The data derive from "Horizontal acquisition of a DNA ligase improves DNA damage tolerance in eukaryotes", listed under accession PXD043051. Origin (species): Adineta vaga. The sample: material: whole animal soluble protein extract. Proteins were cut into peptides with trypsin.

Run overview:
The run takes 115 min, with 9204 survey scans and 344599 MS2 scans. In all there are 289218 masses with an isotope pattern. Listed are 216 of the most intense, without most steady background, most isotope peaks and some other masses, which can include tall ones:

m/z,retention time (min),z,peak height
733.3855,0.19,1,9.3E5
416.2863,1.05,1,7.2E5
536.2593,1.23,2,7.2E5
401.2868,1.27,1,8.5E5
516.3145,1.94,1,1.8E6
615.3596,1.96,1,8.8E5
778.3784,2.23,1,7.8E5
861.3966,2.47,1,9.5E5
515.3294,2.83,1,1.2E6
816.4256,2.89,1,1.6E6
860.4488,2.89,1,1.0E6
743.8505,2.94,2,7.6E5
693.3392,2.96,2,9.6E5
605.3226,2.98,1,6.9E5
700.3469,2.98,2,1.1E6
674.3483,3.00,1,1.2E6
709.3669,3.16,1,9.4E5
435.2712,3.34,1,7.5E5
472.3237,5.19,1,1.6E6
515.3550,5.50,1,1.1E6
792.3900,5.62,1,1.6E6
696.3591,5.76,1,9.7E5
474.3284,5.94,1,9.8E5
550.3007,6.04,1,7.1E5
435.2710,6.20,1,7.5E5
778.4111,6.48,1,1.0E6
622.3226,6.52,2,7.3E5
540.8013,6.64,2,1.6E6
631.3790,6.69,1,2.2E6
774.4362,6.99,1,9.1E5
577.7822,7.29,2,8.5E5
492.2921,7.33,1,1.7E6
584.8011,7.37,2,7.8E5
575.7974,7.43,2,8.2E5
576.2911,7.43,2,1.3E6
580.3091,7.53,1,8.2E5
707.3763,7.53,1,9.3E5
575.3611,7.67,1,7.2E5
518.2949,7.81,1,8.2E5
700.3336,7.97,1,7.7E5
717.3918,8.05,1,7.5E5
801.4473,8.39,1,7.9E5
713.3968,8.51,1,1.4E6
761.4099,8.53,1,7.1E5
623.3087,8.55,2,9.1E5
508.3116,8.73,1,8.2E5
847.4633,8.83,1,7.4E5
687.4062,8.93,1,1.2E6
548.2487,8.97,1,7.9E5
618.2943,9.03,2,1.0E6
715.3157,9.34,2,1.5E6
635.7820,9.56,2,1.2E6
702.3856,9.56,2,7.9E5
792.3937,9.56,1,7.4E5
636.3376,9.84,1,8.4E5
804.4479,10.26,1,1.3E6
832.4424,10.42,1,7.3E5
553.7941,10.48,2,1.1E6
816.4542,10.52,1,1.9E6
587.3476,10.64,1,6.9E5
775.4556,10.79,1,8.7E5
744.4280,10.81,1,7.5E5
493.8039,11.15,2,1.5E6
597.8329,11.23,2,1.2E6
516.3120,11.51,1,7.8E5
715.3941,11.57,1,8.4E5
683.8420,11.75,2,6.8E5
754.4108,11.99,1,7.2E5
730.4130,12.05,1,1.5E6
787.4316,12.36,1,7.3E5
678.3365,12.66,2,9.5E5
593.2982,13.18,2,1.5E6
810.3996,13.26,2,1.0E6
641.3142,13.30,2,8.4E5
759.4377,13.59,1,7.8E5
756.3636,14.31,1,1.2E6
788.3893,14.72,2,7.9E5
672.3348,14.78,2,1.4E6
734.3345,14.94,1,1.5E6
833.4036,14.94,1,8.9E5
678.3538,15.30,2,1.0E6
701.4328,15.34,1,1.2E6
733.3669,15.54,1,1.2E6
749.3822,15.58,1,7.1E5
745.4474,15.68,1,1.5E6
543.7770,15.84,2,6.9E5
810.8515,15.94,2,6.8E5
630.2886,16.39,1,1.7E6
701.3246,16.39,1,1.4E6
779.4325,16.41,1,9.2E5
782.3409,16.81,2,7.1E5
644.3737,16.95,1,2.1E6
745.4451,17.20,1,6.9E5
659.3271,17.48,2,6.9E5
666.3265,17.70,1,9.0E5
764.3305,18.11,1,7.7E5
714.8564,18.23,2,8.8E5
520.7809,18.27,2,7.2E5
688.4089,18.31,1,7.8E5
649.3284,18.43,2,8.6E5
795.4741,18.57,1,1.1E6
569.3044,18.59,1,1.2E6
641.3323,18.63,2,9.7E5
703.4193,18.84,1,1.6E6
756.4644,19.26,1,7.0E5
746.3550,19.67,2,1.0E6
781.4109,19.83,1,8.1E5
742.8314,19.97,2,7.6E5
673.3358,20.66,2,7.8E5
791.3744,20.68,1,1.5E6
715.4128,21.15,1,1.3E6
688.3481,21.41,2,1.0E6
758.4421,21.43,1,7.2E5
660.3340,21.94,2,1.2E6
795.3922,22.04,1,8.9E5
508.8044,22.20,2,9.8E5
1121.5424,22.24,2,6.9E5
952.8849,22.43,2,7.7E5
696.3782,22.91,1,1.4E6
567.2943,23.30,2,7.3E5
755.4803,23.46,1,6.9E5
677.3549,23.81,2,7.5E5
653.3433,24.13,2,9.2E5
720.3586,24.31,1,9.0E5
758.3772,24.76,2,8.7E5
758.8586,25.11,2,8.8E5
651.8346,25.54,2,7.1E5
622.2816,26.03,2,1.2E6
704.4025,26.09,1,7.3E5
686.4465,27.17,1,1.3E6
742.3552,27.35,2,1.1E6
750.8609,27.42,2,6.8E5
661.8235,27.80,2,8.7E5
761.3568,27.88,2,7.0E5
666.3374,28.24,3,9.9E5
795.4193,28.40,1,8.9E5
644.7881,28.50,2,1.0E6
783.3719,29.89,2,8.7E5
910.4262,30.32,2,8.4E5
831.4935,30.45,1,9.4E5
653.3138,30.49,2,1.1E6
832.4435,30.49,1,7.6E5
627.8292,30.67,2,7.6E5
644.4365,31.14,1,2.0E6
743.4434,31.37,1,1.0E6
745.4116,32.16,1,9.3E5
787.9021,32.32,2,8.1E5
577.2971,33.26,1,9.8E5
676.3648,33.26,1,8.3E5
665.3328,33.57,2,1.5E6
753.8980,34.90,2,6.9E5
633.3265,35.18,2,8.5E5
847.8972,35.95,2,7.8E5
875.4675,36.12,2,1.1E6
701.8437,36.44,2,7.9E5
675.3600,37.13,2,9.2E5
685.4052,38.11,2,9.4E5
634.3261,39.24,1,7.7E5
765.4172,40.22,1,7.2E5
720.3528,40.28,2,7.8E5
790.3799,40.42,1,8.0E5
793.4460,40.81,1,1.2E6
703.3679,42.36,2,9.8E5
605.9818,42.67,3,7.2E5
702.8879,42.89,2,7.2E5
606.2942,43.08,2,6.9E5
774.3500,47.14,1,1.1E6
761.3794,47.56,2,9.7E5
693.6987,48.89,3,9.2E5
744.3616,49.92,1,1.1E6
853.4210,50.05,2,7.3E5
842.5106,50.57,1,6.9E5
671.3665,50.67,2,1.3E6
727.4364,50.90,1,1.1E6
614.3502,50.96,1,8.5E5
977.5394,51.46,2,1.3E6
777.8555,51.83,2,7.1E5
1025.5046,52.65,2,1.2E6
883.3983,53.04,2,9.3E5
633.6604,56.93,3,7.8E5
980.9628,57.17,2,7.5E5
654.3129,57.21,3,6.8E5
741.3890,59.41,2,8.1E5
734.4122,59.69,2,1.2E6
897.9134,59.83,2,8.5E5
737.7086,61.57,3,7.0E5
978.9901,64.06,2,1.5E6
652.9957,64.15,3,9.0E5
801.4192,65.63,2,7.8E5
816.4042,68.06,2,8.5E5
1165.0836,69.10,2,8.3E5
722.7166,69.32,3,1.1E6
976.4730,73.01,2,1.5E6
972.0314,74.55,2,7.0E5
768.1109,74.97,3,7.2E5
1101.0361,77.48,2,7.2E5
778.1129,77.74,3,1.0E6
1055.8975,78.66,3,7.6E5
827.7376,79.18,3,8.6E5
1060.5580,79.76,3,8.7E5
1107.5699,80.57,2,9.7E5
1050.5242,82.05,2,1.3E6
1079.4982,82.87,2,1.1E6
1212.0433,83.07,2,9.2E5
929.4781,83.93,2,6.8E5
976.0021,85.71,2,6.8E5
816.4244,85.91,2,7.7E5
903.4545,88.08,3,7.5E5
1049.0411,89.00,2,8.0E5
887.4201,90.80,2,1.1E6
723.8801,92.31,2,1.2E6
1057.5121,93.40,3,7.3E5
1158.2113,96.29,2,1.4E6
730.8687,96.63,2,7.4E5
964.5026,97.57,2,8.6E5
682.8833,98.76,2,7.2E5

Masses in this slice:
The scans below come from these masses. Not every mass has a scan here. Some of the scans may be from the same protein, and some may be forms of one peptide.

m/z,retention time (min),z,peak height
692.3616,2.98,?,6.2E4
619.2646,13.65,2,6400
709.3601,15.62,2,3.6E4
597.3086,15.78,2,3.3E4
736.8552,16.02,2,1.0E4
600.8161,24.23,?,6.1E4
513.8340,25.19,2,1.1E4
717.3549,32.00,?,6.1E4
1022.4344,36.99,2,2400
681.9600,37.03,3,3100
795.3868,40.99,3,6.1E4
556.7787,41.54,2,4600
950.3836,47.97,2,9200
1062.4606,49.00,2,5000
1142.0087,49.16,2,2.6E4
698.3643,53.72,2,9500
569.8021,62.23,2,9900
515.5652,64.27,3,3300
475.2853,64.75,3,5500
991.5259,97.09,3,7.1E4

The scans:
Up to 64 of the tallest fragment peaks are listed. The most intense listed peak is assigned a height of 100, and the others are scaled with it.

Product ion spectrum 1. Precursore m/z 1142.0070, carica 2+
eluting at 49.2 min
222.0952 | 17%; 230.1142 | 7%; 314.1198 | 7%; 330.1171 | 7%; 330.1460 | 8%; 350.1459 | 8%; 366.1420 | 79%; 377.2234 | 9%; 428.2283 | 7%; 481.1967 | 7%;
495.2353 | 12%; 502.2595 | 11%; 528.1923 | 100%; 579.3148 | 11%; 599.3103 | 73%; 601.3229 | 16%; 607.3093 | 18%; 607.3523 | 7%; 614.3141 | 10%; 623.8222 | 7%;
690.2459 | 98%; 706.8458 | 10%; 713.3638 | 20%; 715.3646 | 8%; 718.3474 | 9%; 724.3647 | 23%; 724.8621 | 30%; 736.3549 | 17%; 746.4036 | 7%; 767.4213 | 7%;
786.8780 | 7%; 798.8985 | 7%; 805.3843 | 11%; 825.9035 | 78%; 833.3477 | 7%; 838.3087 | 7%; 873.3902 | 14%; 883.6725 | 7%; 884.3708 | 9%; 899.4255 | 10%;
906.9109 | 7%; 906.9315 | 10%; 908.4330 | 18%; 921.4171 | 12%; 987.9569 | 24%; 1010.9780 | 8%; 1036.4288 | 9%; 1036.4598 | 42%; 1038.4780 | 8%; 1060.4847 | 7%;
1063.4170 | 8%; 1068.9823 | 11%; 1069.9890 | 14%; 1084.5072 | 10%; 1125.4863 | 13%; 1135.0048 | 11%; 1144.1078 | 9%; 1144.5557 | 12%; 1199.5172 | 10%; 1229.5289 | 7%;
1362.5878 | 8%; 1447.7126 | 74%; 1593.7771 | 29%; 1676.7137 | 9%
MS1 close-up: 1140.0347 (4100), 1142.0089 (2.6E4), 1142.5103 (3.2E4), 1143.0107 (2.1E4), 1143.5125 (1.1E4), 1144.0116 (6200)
Ranked matches:
  YTTQIENAYYYC[Carbamidomethyl]NPPETR [very high]
From: MIF4G domain-containing protein (XAT740_LOCUS15661, A0A814K9R6, Adineta ricciae)
Fragment ions:
502.2595: y4
579.3148: a5
599.3103: y5
607.3093: b5
713.3638: y6
718.3474: b6-H2O
736.3549: b6
873.3902: y7
921.4171: b8
1036.4598: y8
1060.4847: y17++
1084.5072: b9
1199.5172: y9
1229.5289: b10-H2O
1362.5878: y10
1676.7137: y13

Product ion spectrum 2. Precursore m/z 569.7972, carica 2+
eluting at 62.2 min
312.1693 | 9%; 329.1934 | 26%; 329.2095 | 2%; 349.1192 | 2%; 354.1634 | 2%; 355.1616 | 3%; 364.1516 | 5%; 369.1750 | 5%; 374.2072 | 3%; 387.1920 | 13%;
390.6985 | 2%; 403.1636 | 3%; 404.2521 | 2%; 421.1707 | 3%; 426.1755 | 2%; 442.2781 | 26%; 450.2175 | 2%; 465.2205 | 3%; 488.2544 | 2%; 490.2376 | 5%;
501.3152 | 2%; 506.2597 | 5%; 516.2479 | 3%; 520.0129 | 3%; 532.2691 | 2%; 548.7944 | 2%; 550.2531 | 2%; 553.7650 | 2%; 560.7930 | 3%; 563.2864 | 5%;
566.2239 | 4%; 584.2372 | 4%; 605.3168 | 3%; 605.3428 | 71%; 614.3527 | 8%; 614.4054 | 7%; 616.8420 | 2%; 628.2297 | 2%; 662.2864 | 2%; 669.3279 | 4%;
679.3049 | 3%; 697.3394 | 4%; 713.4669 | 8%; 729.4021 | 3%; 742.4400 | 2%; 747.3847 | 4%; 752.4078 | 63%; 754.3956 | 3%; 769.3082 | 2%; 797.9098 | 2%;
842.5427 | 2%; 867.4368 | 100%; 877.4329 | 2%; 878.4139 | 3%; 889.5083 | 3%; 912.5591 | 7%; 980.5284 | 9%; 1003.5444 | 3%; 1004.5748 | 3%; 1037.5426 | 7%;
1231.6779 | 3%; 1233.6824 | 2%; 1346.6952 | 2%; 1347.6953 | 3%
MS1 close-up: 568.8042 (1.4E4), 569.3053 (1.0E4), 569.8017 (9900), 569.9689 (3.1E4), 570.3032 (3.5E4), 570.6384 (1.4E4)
Ranked matches:
  TGIDFYIPGR [very high]
From: MIF4G domain-containing protein (XAT740_LOCUS15661, A0A814K9R6, Adineta ricciae)
Fragment ions:
312.1693: y3-NH3
329.1934: y3
369.1750: b4-H2O
374.2072: int YIP
387.1920: b4
442.2781: y4
516.2479: b5-H2O
560.7930: precursor-H2O++
605.3428: y5
679.3049: b6-H2O
752.4078: y6
867.4368: y7
980.5284: y8
1037.5426: y9

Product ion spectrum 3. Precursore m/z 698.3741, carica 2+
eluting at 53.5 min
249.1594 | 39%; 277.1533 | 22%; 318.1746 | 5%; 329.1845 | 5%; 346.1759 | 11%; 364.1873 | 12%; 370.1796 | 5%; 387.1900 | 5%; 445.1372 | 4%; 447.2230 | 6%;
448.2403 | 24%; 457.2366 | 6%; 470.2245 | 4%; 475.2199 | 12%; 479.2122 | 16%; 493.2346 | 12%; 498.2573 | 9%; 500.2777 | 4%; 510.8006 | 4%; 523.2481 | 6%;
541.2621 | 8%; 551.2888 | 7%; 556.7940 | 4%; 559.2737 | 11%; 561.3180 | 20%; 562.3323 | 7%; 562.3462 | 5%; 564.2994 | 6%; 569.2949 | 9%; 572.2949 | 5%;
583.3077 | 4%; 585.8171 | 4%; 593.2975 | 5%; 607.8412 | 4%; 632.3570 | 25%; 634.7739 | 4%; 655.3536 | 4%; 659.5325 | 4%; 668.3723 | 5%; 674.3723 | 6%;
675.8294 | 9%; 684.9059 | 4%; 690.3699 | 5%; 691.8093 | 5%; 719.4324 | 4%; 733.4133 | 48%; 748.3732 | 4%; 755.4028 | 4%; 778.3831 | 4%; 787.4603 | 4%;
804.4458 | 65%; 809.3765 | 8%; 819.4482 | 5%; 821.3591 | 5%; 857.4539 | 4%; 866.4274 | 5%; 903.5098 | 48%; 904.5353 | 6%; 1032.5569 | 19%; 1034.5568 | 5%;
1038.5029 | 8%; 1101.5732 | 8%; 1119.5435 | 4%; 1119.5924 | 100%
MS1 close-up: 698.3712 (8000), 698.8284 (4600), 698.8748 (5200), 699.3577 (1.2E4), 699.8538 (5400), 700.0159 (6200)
Ranked matches:
  YISEVATALTEAK [very high]
From: MIF4G domain-containing protein (XAT740_LOCUS15661, A0A814K9R6, Adineta ricciae)
Fragment ions:
249.1594: a2
277.1533: b2
329.1845: y3-H2O
346.1759: b3-H2O
364.1873: b3
387.1900: int SEVA
448.2403: y4
475.2199: b4-H2O
493.2346: b4
551.2888: y11-H2O++
561.3180: y5
607.8412: y12-H2O++
632.3570: y6
733.4133: y7
804.4458: y8
903.5098: y9
1032.5569: y10
1101.5732: y11-H2O
1119.5924: y11

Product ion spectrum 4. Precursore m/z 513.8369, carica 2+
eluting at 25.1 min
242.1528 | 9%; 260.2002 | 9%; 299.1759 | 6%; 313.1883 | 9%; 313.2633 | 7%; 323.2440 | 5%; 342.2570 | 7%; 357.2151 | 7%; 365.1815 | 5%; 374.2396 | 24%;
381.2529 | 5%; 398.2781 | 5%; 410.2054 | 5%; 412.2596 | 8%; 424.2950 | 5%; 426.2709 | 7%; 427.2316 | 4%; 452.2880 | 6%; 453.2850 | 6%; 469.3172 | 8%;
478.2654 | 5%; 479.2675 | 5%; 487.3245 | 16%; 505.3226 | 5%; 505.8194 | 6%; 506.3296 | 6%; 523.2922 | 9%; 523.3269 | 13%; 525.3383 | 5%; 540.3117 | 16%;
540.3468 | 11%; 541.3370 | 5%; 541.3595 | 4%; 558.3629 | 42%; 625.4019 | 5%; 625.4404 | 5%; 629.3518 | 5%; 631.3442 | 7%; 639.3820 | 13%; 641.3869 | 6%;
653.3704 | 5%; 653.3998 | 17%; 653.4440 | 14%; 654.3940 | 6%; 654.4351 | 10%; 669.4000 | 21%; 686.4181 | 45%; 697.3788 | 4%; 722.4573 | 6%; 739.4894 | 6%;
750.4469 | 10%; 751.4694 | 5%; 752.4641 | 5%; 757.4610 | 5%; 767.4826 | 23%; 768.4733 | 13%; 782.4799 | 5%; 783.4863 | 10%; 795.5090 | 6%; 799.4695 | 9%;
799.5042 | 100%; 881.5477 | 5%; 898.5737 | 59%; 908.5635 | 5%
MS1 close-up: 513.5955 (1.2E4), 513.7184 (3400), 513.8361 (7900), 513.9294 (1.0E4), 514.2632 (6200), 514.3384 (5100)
Ranked matches:
  KVLQALNIK [very high]
From: EF-hand domain-containing protein (BJG266_LOCUS37802, A0A815L8V3, Adineta steineri)
Fragment ions:
242.1528: int LQ
260.2002: y2
313.1883: int LQA
313.2633: a3
323.2440: b3-H2O
357.2151: y3-NH3
374.2396: y3
412.2596: int VLQA
426.2709: int LQAL
427.2316: int QALN
452.2880: b4-NH3
469.3172: b4
487.3245: y4
505.3226: precursor-NH3++
523.3269: b5-NH3
540.3468: b5
541.3370: y5-NH3
558.3629: y5
625.4404: a6
653.4440: b6
669.4000: y6-NH3
686.4181: y6
750.4469: b7-NH3
767.4826: b7
782.4799: y7-NH3
799.5042: y7
881.5477: y8-NH3
898.5737: y8

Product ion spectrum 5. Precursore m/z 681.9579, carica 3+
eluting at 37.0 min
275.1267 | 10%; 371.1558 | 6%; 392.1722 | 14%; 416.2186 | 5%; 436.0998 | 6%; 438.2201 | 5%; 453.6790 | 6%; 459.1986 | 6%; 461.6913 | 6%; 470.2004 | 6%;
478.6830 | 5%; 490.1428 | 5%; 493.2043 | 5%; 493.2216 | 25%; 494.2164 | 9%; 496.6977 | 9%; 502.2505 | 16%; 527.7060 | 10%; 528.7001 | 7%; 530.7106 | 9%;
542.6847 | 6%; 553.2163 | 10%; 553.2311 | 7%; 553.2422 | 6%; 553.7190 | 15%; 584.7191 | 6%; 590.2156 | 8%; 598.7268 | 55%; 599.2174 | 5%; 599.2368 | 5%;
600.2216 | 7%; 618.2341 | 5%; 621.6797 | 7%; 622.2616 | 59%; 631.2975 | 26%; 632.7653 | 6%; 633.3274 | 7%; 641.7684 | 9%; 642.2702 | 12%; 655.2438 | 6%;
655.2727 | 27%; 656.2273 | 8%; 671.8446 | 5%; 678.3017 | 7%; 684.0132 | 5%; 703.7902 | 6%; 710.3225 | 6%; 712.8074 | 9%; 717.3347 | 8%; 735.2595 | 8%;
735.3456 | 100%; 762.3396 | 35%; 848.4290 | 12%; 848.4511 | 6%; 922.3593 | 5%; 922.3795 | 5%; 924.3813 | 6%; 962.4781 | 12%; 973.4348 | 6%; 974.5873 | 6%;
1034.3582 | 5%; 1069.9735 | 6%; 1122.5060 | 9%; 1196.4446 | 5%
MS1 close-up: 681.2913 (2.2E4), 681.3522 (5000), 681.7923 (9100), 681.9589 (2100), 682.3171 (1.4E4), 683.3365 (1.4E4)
Ranked matches:
  HHNIEMC[Carbamidomethyl]C[Carbamidomethyl]NLLETC[Carbamidomethyl]GR [very high]
From: MIF4G domain-containing protein (XAT740_LOCUS15661, A0A814K9R6, Adineta ricciae)
Fragment ions:
275.1267: b2
371.1558: b3-H2O
392.1722: y3
461.6913: b7++
493.2216: y4
502.2505: b4
553.2422: y9-NH3++
590.2156: b9-NH3++
598.7268: b9++
622.2616: y5
631.2975: b5
632.7653: y10-H2O++
641.7684: y10++
642.2702: y10++ isotope
655.2727: b10++
717.3347: y6-H2O
735.3456: y6
762.3396: b6
848.4290: y7
922.3593: b7
962.4781: y8
1122.5060: y9
1196.4446: b9

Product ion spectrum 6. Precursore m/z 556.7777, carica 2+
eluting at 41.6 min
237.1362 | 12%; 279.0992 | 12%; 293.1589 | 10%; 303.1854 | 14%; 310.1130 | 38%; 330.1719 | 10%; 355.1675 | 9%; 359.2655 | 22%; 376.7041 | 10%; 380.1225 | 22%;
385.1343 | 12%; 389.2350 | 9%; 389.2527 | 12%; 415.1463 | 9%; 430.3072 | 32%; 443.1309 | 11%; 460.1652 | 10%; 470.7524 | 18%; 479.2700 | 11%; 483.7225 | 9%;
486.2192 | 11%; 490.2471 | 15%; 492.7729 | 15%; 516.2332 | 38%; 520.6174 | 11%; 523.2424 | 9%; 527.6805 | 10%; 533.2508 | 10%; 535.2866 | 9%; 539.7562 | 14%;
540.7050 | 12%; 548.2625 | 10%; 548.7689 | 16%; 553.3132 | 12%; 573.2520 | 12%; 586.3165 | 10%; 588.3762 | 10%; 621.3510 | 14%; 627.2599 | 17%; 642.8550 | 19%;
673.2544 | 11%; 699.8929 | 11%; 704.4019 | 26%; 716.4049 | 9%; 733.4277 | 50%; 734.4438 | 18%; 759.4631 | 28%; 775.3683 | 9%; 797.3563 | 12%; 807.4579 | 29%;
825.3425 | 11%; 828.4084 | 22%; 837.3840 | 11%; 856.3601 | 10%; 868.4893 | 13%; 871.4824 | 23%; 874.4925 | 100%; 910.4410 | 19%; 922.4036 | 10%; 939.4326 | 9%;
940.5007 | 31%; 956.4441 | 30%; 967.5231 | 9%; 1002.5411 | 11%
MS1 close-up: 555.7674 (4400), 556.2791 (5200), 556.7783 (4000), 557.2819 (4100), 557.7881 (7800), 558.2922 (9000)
Ranked matches: unidentified

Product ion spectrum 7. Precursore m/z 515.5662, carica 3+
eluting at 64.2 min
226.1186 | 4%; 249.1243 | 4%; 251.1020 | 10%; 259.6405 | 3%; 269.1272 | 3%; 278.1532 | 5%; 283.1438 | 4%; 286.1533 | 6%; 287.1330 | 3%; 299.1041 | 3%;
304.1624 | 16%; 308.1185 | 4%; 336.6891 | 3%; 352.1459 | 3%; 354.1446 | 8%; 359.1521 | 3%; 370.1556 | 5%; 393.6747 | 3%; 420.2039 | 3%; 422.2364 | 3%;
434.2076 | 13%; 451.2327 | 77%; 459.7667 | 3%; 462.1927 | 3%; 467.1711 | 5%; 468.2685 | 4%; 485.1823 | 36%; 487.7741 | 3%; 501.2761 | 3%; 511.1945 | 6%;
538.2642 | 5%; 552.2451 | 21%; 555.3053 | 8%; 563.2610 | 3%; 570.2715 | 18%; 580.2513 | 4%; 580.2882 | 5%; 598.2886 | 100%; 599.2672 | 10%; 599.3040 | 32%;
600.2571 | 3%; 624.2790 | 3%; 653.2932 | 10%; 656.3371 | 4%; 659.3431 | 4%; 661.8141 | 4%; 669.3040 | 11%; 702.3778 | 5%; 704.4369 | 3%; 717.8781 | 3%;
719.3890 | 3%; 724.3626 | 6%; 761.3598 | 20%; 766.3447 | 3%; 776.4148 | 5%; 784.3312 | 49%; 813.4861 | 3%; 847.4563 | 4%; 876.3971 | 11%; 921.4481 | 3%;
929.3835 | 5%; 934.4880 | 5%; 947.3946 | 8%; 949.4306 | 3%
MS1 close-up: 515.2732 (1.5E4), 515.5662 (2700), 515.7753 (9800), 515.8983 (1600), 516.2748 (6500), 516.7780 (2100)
Ranked matches:
  MTHDIADYFFER [very high]
From: Uncharacterized protein (EDS130_LOCUS30129, A0A815D258, Adineta ricciae)
Fragment ions:
226.1186: y3++
286.1533: y2-H2O
287.1330: y2-NH3
304.1624: y2
352.1459: b3-H2O
354.1446: int THD
370.1556: b3
434.2076: y3-NH3
451.2327: y3
467.1711: b4-H2O
485.1823: b4
580.2513: b5-H2O
580.2882: y4-H2O
669.3040: b6
761.3598: y5
784.3312: b7
876.3971: y6
929.3835: b8-H2O
947.3946: b8

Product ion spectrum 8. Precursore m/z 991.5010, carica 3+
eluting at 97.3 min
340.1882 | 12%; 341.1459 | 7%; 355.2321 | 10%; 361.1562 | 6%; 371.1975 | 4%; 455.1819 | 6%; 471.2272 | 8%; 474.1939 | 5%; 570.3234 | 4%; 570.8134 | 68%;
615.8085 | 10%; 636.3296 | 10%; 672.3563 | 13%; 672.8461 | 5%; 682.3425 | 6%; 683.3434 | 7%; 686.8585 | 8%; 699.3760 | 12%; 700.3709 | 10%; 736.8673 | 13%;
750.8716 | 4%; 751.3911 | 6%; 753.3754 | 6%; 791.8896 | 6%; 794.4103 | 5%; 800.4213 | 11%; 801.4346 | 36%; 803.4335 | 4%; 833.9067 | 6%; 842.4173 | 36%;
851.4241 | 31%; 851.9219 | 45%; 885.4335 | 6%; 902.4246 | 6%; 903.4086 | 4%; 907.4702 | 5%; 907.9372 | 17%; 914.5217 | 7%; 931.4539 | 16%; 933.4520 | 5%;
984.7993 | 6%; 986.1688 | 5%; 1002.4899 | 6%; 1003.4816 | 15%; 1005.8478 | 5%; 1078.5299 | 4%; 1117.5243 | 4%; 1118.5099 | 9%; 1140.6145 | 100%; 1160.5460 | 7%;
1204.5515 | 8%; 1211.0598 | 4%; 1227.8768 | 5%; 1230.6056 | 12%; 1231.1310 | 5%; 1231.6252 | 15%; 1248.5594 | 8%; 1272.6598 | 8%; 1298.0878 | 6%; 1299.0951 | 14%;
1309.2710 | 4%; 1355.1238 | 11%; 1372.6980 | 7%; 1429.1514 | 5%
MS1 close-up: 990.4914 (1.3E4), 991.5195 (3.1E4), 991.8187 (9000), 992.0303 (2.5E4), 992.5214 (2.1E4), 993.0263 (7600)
Ranked matches:
  LLQNTETMADLLEQAM[Oxidation]PELPIEEVTK [high]
From: MIF4G domain-containing protein (XAT740_LOCUS15661, A0A814K9R6, Adineta ricciae)
Fragment ions:
355.2321: b3
570.3234: b5
682.3425: b6-NH3
686.8585: y12++
699.3760: b6
750.8716: y13++
800.4213: b7
931.4539: b8
1002.4899: b9
1078.5299: y19-NH3++
1117.5243: b10
1230.6056: b11
1372.6980: y12

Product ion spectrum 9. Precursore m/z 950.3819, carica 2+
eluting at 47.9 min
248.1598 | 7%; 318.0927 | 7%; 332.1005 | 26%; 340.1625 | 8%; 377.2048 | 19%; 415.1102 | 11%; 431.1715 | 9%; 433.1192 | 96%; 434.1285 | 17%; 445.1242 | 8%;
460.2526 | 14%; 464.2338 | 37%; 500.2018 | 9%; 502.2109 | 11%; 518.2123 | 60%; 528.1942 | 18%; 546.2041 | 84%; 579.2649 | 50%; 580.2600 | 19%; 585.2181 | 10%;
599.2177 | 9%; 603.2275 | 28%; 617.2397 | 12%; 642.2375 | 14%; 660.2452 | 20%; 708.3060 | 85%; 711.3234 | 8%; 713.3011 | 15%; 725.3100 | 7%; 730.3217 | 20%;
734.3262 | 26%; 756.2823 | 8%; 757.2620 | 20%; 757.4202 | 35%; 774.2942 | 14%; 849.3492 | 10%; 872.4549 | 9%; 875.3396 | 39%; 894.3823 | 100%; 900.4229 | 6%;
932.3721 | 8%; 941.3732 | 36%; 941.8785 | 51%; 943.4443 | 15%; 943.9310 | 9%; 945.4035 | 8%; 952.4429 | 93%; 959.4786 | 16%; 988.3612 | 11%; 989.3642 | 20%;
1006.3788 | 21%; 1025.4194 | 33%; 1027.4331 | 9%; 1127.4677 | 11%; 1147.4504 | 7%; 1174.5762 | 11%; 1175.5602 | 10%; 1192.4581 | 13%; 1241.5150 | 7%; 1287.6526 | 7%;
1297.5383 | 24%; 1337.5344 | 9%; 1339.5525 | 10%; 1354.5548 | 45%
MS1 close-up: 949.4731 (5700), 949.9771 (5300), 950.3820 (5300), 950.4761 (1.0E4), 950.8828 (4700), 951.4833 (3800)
Ranked matches:
  SDDDLGGNTMWEDSETK [very high]
From: MIF4G domain-containing protein (XAT740_LOCUS15661, A0A814K9R6, Adineta ricciae)
Fragment ions:
248.1598: y2
318.0927: b3
377.2048: y3
415.1102: b4-H2O
433.1192: b4
464.2338: y4
518.2123: a5
528.1942: b5-H2O
546.2041: b5
579.2649: y5
585.2181: b6-H2O
603.2275: b6
642.2375: b7-H2O
660.2452: b7
708.3060: y6
725.3100: y13-H2O++
734.3262: y13++
756.2823: b8-H2O
757.2620: b8-NH3
774.2942: b8
849.3492: y15++
875.3396: b9
894.3823: y7
941.3732: precursor-H2O++
941.8785: precursor-NH3++
988.3612: b10-H2O
989.3642: b10-NH3
1006.3788: b10
1025.4194: y8
1192.4581: b11
1297.5383: y11
1337.5344: y12-NH3
1354.5548: y12

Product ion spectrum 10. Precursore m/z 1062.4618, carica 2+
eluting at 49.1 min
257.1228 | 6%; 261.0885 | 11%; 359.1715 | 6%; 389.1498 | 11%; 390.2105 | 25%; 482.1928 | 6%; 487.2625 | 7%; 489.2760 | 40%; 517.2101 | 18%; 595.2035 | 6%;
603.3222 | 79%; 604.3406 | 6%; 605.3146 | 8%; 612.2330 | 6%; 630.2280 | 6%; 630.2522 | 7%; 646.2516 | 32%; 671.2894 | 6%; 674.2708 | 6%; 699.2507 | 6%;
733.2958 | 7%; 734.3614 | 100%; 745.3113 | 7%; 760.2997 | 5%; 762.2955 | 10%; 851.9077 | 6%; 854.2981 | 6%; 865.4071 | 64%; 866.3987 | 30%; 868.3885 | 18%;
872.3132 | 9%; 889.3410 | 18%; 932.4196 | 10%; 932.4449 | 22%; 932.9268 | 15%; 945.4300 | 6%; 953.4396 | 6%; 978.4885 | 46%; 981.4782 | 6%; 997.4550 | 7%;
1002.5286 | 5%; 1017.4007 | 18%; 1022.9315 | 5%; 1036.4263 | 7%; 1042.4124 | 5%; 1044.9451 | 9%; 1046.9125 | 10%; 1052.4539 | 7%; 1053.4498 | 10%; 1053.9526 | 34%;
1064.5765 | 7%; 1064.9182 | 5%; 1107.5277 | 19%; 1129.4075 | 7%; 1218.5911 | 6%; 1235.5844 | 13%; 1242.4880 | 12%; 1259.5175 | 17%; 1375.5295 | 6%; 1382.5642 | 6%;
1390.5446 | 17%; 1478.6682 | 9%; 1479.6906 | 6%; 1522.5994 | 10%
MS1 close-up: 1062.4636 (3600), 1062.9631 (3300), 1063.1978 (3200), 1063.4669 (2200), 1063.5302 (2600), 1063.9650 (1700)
Ranked matches: unknown

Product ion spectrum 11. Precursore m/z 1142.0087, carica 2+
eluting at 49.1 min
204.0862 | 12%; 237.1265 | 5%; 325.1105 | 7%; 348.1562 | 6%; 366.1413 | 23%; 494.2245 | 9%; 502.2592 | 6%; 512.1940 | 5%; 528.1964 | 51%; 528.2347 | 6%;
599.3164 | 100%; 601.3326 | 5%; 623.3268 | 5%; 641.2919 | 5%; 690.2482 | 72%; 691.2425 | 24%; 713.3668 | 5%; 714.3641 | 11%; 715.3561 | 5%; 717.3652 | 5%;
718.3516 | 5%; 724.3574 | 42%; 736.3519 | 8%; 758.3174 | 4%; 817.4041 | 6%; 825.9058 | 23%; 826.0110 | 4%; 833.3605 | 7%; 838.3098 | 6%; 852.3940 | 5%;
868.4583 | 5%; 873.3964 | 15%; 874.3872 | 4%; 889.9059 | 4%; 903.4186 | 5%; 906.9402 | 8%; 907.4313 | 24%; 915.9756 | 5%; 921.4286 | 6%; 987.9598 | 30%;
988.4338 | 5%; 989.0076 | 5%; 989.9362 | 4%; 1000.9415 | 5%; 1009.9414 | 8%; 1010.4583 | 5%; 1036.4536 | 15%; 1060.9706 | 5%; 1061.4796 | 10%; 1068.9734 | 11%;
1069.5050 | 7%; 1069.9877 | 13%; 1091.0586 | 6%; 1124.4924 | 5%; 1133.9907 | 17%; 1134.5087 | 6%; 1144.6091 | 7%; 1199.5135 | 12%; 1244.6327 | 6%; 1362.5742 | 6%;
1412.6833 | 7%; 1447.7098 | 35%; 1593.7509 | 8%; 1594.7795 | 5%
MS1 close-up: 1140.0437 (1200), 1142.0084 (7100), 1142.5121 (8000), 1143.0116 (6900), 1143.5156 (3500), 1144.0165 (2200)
The same precursor as scan 1 and at about the same time. Recurring here: that scan's b8, y4, y5, y6, y7, y8, y9 and y10.
Ranked matches:
  YTTQIENAYYYC[Carbamidomethyl]NPPETR [very high]
From: MIF4G domain-containing protein (XAT740_LOCUS15661, A0A814K9R6, Adineta ricciae)
Fragment ions:
237.1265: a2
348.1562: b3-H2O
494.2245: b4
502.2592: y4
599.3164: y5
713.3668: y6
718.3516: b6-H2O
736.3519: b6
833.3605: b7-NH3
873.3964: y7
903.4186: b8-H2O
921.4286: b8
1000.9415: y16-H2O++
1009.9414: y16++
1036.4536: y8
1199.5135: y9
1362.5742: y10

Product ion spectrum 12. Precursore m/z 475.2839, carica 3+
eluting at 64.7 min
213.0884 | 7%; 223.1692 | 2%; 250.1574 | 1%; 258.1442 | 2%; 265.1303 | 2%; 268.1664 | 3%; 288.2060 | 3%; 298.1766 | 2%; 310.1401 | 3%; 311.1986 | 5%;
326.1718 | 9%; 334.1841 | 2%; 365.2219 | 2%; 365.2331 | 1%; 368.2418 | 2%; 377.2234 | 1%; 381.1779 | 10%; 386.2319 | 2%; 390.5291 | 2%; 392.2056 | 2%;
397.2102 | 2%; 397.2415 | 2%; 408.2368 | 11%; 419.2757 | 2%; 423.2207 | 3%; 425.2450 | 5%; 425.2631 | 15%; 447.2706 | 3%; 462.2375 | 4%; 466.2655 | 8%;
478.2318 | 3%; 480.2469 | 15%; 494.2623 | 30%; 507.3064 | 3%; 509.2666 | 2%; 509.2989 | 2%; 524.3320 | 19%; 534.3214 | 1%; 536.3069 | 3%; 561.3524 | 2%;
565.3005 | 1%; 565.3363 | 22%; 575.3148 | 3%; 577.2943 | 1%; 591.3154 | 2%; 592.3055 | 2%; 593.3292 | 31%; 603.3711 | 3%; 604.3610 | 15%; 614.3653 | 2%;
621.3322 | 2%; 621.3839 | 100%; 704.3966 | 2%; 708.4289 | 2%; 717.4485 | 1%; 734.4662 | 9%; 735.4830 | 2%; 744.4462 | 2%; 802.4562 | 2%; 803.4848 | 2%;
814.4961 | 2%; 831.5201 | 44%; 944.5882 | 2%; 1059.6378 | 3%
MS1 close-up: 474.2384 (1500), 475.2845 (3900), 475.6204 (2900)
Ranked matches:
  IPAPDIPVPVHLR [moderate]
From: a variant or close relative of MIF4G domain-containing protein (XAT740_LOCUS15661, A0A814K9R6, Adineta ricciae), if the peptide is right
Fragment ions:
213.0884: int PD
288.2060: y2
311.1986: y5++
326.1718: int PDI
381.1779: int PAPD
397.2102: int APDI
408.2368: y3-NH3
425.2631: y3
447.2706: int PVHL
466.2655: a5
494.2623: b5
507.3064: y4-NH3
524.3320: y4
591.3154: int PAPDIP
604.3610: y5-NH3
621.3839: y5
704.3966: b7

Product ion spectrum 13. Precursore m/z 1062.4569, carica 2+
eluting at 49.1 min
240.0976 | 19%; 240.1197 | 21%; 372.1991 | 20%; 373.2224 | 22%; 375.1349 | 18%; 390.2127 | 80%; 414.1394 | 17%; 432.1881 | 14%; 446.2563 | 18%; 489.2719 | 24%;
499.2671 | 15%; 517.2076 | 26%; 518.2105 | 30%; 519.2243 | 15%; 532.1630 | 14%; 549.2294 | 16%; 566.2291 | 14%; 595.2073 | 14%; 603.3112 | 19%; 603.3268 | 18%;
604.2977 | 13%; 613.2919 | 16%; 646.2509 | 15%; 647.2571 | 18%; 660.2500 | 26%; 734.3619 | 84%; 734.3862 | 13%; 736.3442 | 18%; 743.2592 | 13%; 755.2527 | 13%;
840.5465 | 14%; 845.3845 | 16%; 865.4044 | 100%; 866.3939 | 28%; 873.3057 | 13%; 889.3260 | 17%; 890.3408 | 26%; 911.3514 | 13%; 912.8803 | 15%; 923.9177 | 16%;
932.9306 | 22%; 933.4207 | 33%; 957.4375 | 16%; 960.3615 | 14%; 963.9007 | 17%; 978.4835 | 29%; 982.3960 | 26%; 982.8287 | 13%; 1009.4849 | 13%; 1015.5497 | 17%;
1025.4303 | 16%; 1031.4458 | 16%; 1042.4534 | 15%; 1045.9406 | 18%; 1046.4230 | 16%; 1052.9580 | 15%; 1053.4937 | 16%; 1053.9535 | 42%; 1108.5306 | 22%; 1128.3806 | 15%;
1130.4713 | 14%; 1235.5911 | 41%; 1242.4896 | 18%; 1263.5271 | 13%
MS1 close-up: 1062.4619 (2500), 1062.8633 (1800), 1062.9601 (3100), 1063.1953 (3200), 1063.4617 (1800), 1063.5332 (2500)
Ranked matches: unidentified

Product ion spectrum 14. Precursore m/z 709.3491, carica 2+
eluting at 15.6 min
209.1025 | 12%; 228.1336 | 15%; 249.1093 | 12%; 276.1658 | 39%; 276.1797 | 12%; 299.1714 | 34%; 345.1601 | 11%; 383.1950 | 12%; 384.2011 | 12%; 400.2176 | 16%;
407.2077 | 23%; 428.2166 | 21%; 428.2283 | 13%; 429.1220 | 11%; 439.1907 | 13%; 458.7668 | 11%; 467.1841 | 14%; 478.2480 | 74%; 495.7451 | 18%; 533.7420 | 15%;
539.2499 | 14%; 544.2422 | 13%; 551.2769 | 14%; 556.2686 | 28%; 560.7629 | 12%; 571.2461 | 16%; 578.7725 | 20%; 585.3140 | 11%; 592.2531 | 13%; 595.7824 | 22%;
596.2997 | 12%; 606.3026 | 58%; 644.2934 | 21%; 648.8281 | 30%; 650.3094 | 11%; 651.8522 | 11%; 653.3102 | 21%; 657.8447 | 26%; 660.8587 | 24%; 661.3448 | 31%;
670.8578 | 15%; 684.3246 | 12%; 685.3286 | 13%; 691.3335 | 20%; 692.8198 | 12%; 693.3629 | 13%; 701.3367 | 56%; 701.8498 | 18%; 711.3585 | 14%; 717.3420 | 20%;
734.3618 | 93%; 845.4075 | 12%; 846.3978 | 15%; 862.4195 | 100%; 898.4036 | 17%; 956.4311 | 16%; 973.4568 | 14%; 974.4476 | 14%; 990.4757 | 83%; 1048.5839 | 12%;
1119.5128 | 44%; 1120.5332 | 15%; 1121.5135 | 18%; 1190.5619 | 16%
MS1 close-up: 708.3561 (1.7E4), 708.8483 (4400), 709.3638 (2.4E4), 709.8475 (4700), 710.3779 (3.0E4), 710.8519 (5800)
Ranked matches: no peptide assigned

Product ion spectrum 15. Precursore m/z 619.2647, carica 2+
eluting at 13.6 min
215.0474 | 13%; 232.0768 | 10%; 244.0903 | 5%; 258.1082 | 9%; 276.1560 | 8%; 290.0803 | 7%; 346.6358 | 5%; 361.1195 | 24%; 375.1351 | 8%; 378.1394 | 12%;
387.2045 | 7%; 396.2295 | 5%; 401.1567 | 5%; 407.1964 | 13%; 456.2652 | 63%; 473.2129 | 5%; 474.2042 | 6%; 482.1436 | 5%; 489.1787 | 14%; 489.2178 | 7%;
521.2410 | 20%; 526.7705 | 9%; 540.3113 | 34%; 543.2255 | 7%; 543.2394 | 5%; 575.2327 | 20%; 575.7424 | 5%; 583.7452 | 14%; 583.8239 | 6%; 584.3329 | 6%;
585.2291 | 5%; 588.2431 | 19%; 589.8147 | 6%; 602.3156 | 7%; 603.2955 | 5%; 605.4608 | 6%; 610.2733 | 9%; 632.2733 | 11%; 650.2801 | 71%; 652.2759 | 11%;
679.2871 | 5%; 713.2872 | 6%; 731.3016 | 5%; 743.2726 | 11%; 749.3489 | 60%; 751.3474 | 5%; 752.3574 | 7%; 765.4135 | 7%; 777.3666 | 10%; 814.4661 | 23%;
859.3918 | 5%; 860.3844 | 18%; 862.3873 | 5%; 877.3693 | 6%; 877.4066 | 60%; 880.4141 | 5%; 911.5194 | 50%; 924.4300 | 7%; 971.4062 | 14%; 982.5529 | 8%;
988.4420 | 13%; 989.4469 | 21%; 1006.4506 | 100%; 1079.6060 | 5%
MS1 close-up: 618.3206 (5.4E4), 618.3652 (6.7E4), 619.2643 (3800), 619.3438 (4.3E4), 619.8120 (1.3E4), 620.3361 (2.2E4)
Ranked matches:
  AC[Carbamidomethyl]EQVENMEK [very high]
From: MIF4G domain-containing protein (XAT740_LOCUS15661, A0A814K9R6, Adineta ricciae)
Fragment ions:
232.0768: b2
258.1082: int EQ
276.1560: y2
290.0803: int C[Carbamidomethyl]E
361.1195: b3
375.1351: int ENM
407.1964: y3
474.2042: int VENM
489.1787: b4
521.2410: y4
575.2327: y9-NH3++
583.7452: y9++
588.2431: b5
632.2733: y5-H2O
650.2801: y5
749.3489: y6
859.3918: y7-H2O
860.3844: y7-NH3
877.4066: y7
988.4420: y8-H2O
1006.4506: y8

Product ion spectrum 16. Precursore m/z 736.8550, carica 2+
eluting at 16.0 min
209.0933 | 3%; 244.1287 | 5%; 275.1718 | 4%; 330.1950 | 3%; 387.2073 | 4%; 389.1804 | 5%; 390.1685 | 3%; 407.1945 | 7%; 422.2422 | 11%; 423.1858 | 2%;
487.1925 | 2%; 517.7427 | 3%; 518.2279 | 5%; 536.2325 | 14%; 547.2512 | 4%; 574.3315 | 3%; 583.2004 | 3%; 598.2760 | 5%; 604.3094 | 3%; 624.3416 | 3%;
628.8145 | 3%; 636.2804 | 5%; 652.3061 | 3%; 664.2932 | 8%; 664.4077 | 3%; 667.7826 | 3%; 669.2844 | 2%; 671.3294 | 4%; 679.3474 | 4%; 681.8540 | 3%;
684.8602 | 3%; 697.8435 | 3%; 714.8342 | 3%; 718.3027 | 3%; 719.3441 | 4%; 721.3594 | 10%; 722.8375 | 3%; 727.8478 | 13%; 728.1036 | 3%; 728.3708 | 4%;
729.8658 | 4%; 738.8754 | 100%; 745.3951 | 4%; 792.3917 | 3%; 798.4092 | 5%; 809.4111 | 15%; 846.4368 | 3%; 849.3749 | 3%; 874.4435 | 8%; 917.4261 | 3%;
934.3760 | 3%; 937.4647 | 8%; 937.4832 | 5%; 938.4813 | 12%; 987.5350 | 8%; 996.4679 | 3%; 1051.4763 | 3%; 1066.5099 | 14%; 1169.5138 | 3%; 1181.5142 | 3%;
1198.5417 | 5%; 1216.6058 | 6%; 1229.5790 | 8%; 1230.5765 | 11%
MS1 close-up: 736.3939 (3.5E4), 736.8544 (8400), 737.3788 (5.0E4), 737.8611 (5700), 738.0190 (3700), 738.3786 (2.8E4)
Ranked matches:
  DKYEQANTTFQK [very high]
From: MIF4G domain-containing protein (XAT740_LOCUS15661, A0A814K9R6, Adineta ricciae)
Fragment ions:
244.1287: b2
275.1718: y2
389.1804: b3-H2O
390.1685: b3-NH3
407.1945: b3
422.2422: y3
518.2279: b4-H2O
536.2325: b4
624.3416: y5
664.2932: b5
679.3474: y11++
718.3027: b6-NH3
721.3594: y6-NH3
727.8478: precursor-H2O++
792.3917: y7-NH3
809.4111: y7
849.3749: b7
937.4647: y8
1051.4763: b9
1066.5099: y9
1181.5142: b10-NH3
1198.5417: b10
1229.5790: y10
1230.5765: y10 isotope

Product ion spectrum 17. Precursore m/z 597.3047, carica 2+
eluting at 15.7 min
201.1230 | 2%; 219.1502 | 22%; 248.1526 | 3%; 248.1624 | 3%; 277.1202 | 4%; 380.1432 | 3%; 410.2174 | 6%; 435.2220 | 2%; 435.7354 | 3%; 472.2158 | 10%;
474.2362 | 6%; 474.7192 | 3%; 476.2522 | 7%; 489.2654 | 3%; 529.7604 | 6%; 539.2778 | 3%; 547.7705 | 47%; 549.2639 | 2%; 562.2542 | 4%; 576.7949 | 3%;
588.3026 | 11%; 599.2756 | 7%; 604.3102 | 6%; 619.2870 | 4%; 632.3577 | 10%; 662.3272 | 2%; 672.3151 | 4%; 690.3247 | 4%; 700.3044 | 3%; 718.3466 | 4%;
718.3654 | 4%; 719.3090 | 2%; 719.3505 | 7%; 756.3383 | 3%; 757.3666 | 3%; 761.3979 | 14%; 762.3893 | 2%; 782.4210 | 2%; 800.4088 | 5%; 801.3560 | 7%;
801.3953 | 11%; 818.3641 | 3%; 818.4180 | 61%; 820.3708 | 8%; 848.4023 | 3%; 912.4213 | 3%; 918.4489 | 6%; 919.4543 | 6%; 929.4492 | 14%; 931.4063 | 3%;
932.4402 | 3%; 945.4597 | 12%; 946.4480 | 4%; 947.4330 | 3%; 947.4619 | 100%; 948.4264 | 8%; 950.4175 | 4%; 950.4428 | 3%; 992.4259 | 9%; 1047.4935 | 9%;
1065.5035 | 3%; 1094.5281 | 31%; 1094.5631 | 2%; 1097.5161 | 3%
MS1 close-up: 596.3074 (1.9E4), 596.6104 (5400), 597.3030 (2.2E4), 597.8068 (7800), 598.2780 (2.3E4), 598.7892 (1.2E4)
Ranked matches: unassigned

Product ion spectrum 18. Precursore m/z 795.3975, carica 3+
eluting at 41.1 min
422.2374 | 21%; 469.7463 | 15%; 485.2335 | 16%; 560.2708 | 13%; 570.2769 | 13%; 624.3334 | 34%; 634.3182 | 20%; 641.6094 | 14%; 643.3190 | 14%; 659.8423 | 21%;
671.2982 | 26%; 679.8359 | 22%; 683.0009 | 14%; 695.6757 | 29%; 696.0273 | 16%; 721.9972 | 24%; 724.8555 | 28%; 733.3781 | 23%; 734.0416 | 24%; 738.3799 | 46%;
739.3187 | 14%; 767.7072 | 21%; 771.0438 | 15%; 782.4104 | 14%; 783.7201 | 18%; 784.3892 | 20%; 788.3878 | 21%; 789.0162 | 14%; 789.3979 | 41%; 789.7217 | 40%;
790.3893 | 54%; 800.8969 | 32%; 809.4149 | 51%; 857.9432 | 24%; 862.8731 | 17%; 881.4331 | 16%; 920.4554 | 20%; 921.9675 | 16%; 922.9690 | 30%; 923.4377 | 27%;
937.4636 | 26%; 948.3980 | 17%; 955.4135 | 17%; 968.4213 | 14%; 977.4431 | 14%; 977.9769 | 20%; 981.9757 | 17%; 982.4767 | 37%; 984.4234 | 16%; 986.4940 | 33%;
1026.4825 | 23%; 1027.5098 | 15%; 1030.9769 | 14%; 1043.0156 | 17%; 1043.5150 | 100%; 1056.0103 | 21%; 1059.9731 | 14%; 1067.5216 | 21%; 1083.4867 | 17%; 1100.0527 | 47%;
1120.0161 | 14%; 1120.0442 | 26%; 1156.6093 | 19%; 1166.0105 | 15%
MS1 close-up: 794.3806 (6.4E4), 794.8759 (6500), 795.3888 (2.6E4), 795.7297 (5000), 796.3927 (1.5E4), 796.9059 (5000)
Compared with scan 16, the neutral mass is about 911.48 Da heavier. Recurring here: scan 16's y3, y5, y7 and y8.
Ranked matches:
  GEINQEIKDKYEQANTTFQK [very high]
From: a variant or close relative of MIF4G domain-containing protein (XAT740_LOCUS15661, A0A814K9R6, Adineta ricciae)
Fragment ions:
422.2374: y3
485.2335: int EINQ
624.3334: y5
659.8423: b11++
671.2982: b6
695.6757: y17+++
733.3781: y18+++
738.3799: y6
784.3892: b7
788.3878: b13++
789.3979: precursor-H2O+++
789.7217: precursor-NH3+++
800.8969: y13++
809.4149: y7
920.4554: y8-NH3
921.9675: y15++
937.4636: y8
981.9757: b17++
982.4767: b17++ isotope
1027.5098: b9
1043.0156: y17++

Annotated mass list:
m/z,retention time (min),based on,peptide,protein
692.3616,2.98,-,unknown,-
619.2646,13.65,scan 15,AC[Carbamidomethyl]EQVENMEK,MIF4G domain-containing protein (A0A814K9R6)
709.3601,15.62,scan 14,unknown,-
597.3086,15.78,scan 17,unknown,-
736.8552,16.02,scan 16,DKYEQANTTFQK,MIF4G domain-containing protein (A0A814K9R6)
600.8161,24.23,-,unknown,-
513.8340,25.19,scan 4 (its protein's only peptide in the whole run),KVLQALNIK,EF-hand domain-containing protein (A0A815L8V3) (rests on one peptide)
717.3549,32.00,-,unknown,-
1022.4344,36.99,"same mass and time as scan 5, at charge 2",HHNIEMC[Carbamidomethyl]C[Carbamidomethyl]NLLETC[Carbamidomethyl]GR,MIF4G domain-containing protein (A0A814K9R6)
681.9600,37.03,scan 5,HHNIEMC[Carbamidomethyl]C[Carbamidomethyl]NLLETC[Carbamidomethyl]GR,MIF4G domain-containing protein (A0A814K9R6)
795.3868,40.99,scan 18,GEINQEIKDKYEQANTTFQK,a variant or close relative of MIF4G domain-containing protein (A0A814K9R6)
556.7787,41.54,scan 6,unknown,-
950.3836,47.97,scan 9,SDDDLGGNTMWEDSETK,MIF4G domain-containing protein (A0A814K9R6)
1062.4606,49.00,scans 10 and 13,unknown,-
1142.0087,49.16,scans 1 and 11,YTTQIENAYYYC[Carbamidomethyl]NPPETR,MIF4G domain-containing protein (A0A814K9R6)
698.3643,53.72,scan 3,YISEVATALTEAK,MIF4G domain-containing protein (A0A814K9R6)
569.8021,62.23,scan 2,TGIDFYIPGR,MIF4G domain-containing protein (A0A814K9R6)
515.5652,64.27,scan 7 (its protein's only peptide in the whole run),MTHDIADYFFER,Uncharacterized protein (A0A815D258) (rests on one peptide)
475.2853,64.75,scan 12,IPAPDIPVPVHLR (uncertain),"a variant or close relative of MIF4G domain-containing protein (A0A814K9R6), if the peptide is right"
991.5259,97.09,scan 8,LLQNTETMADLLEQAM[Oxidation]PELPIEEVTK,MIF4G domain-containing protein (A0A814K9R6)

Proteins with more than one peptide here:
- Scans 1, 2, 3, 5, 8, 9, 11, 15, 16 and 18: 9 peptides of MIF4G domain-containing protein (XAT740_LOCUS15661, A0A814K9R6, Adineta ricciae) or of its close relatives. Scan 12 may belong here too.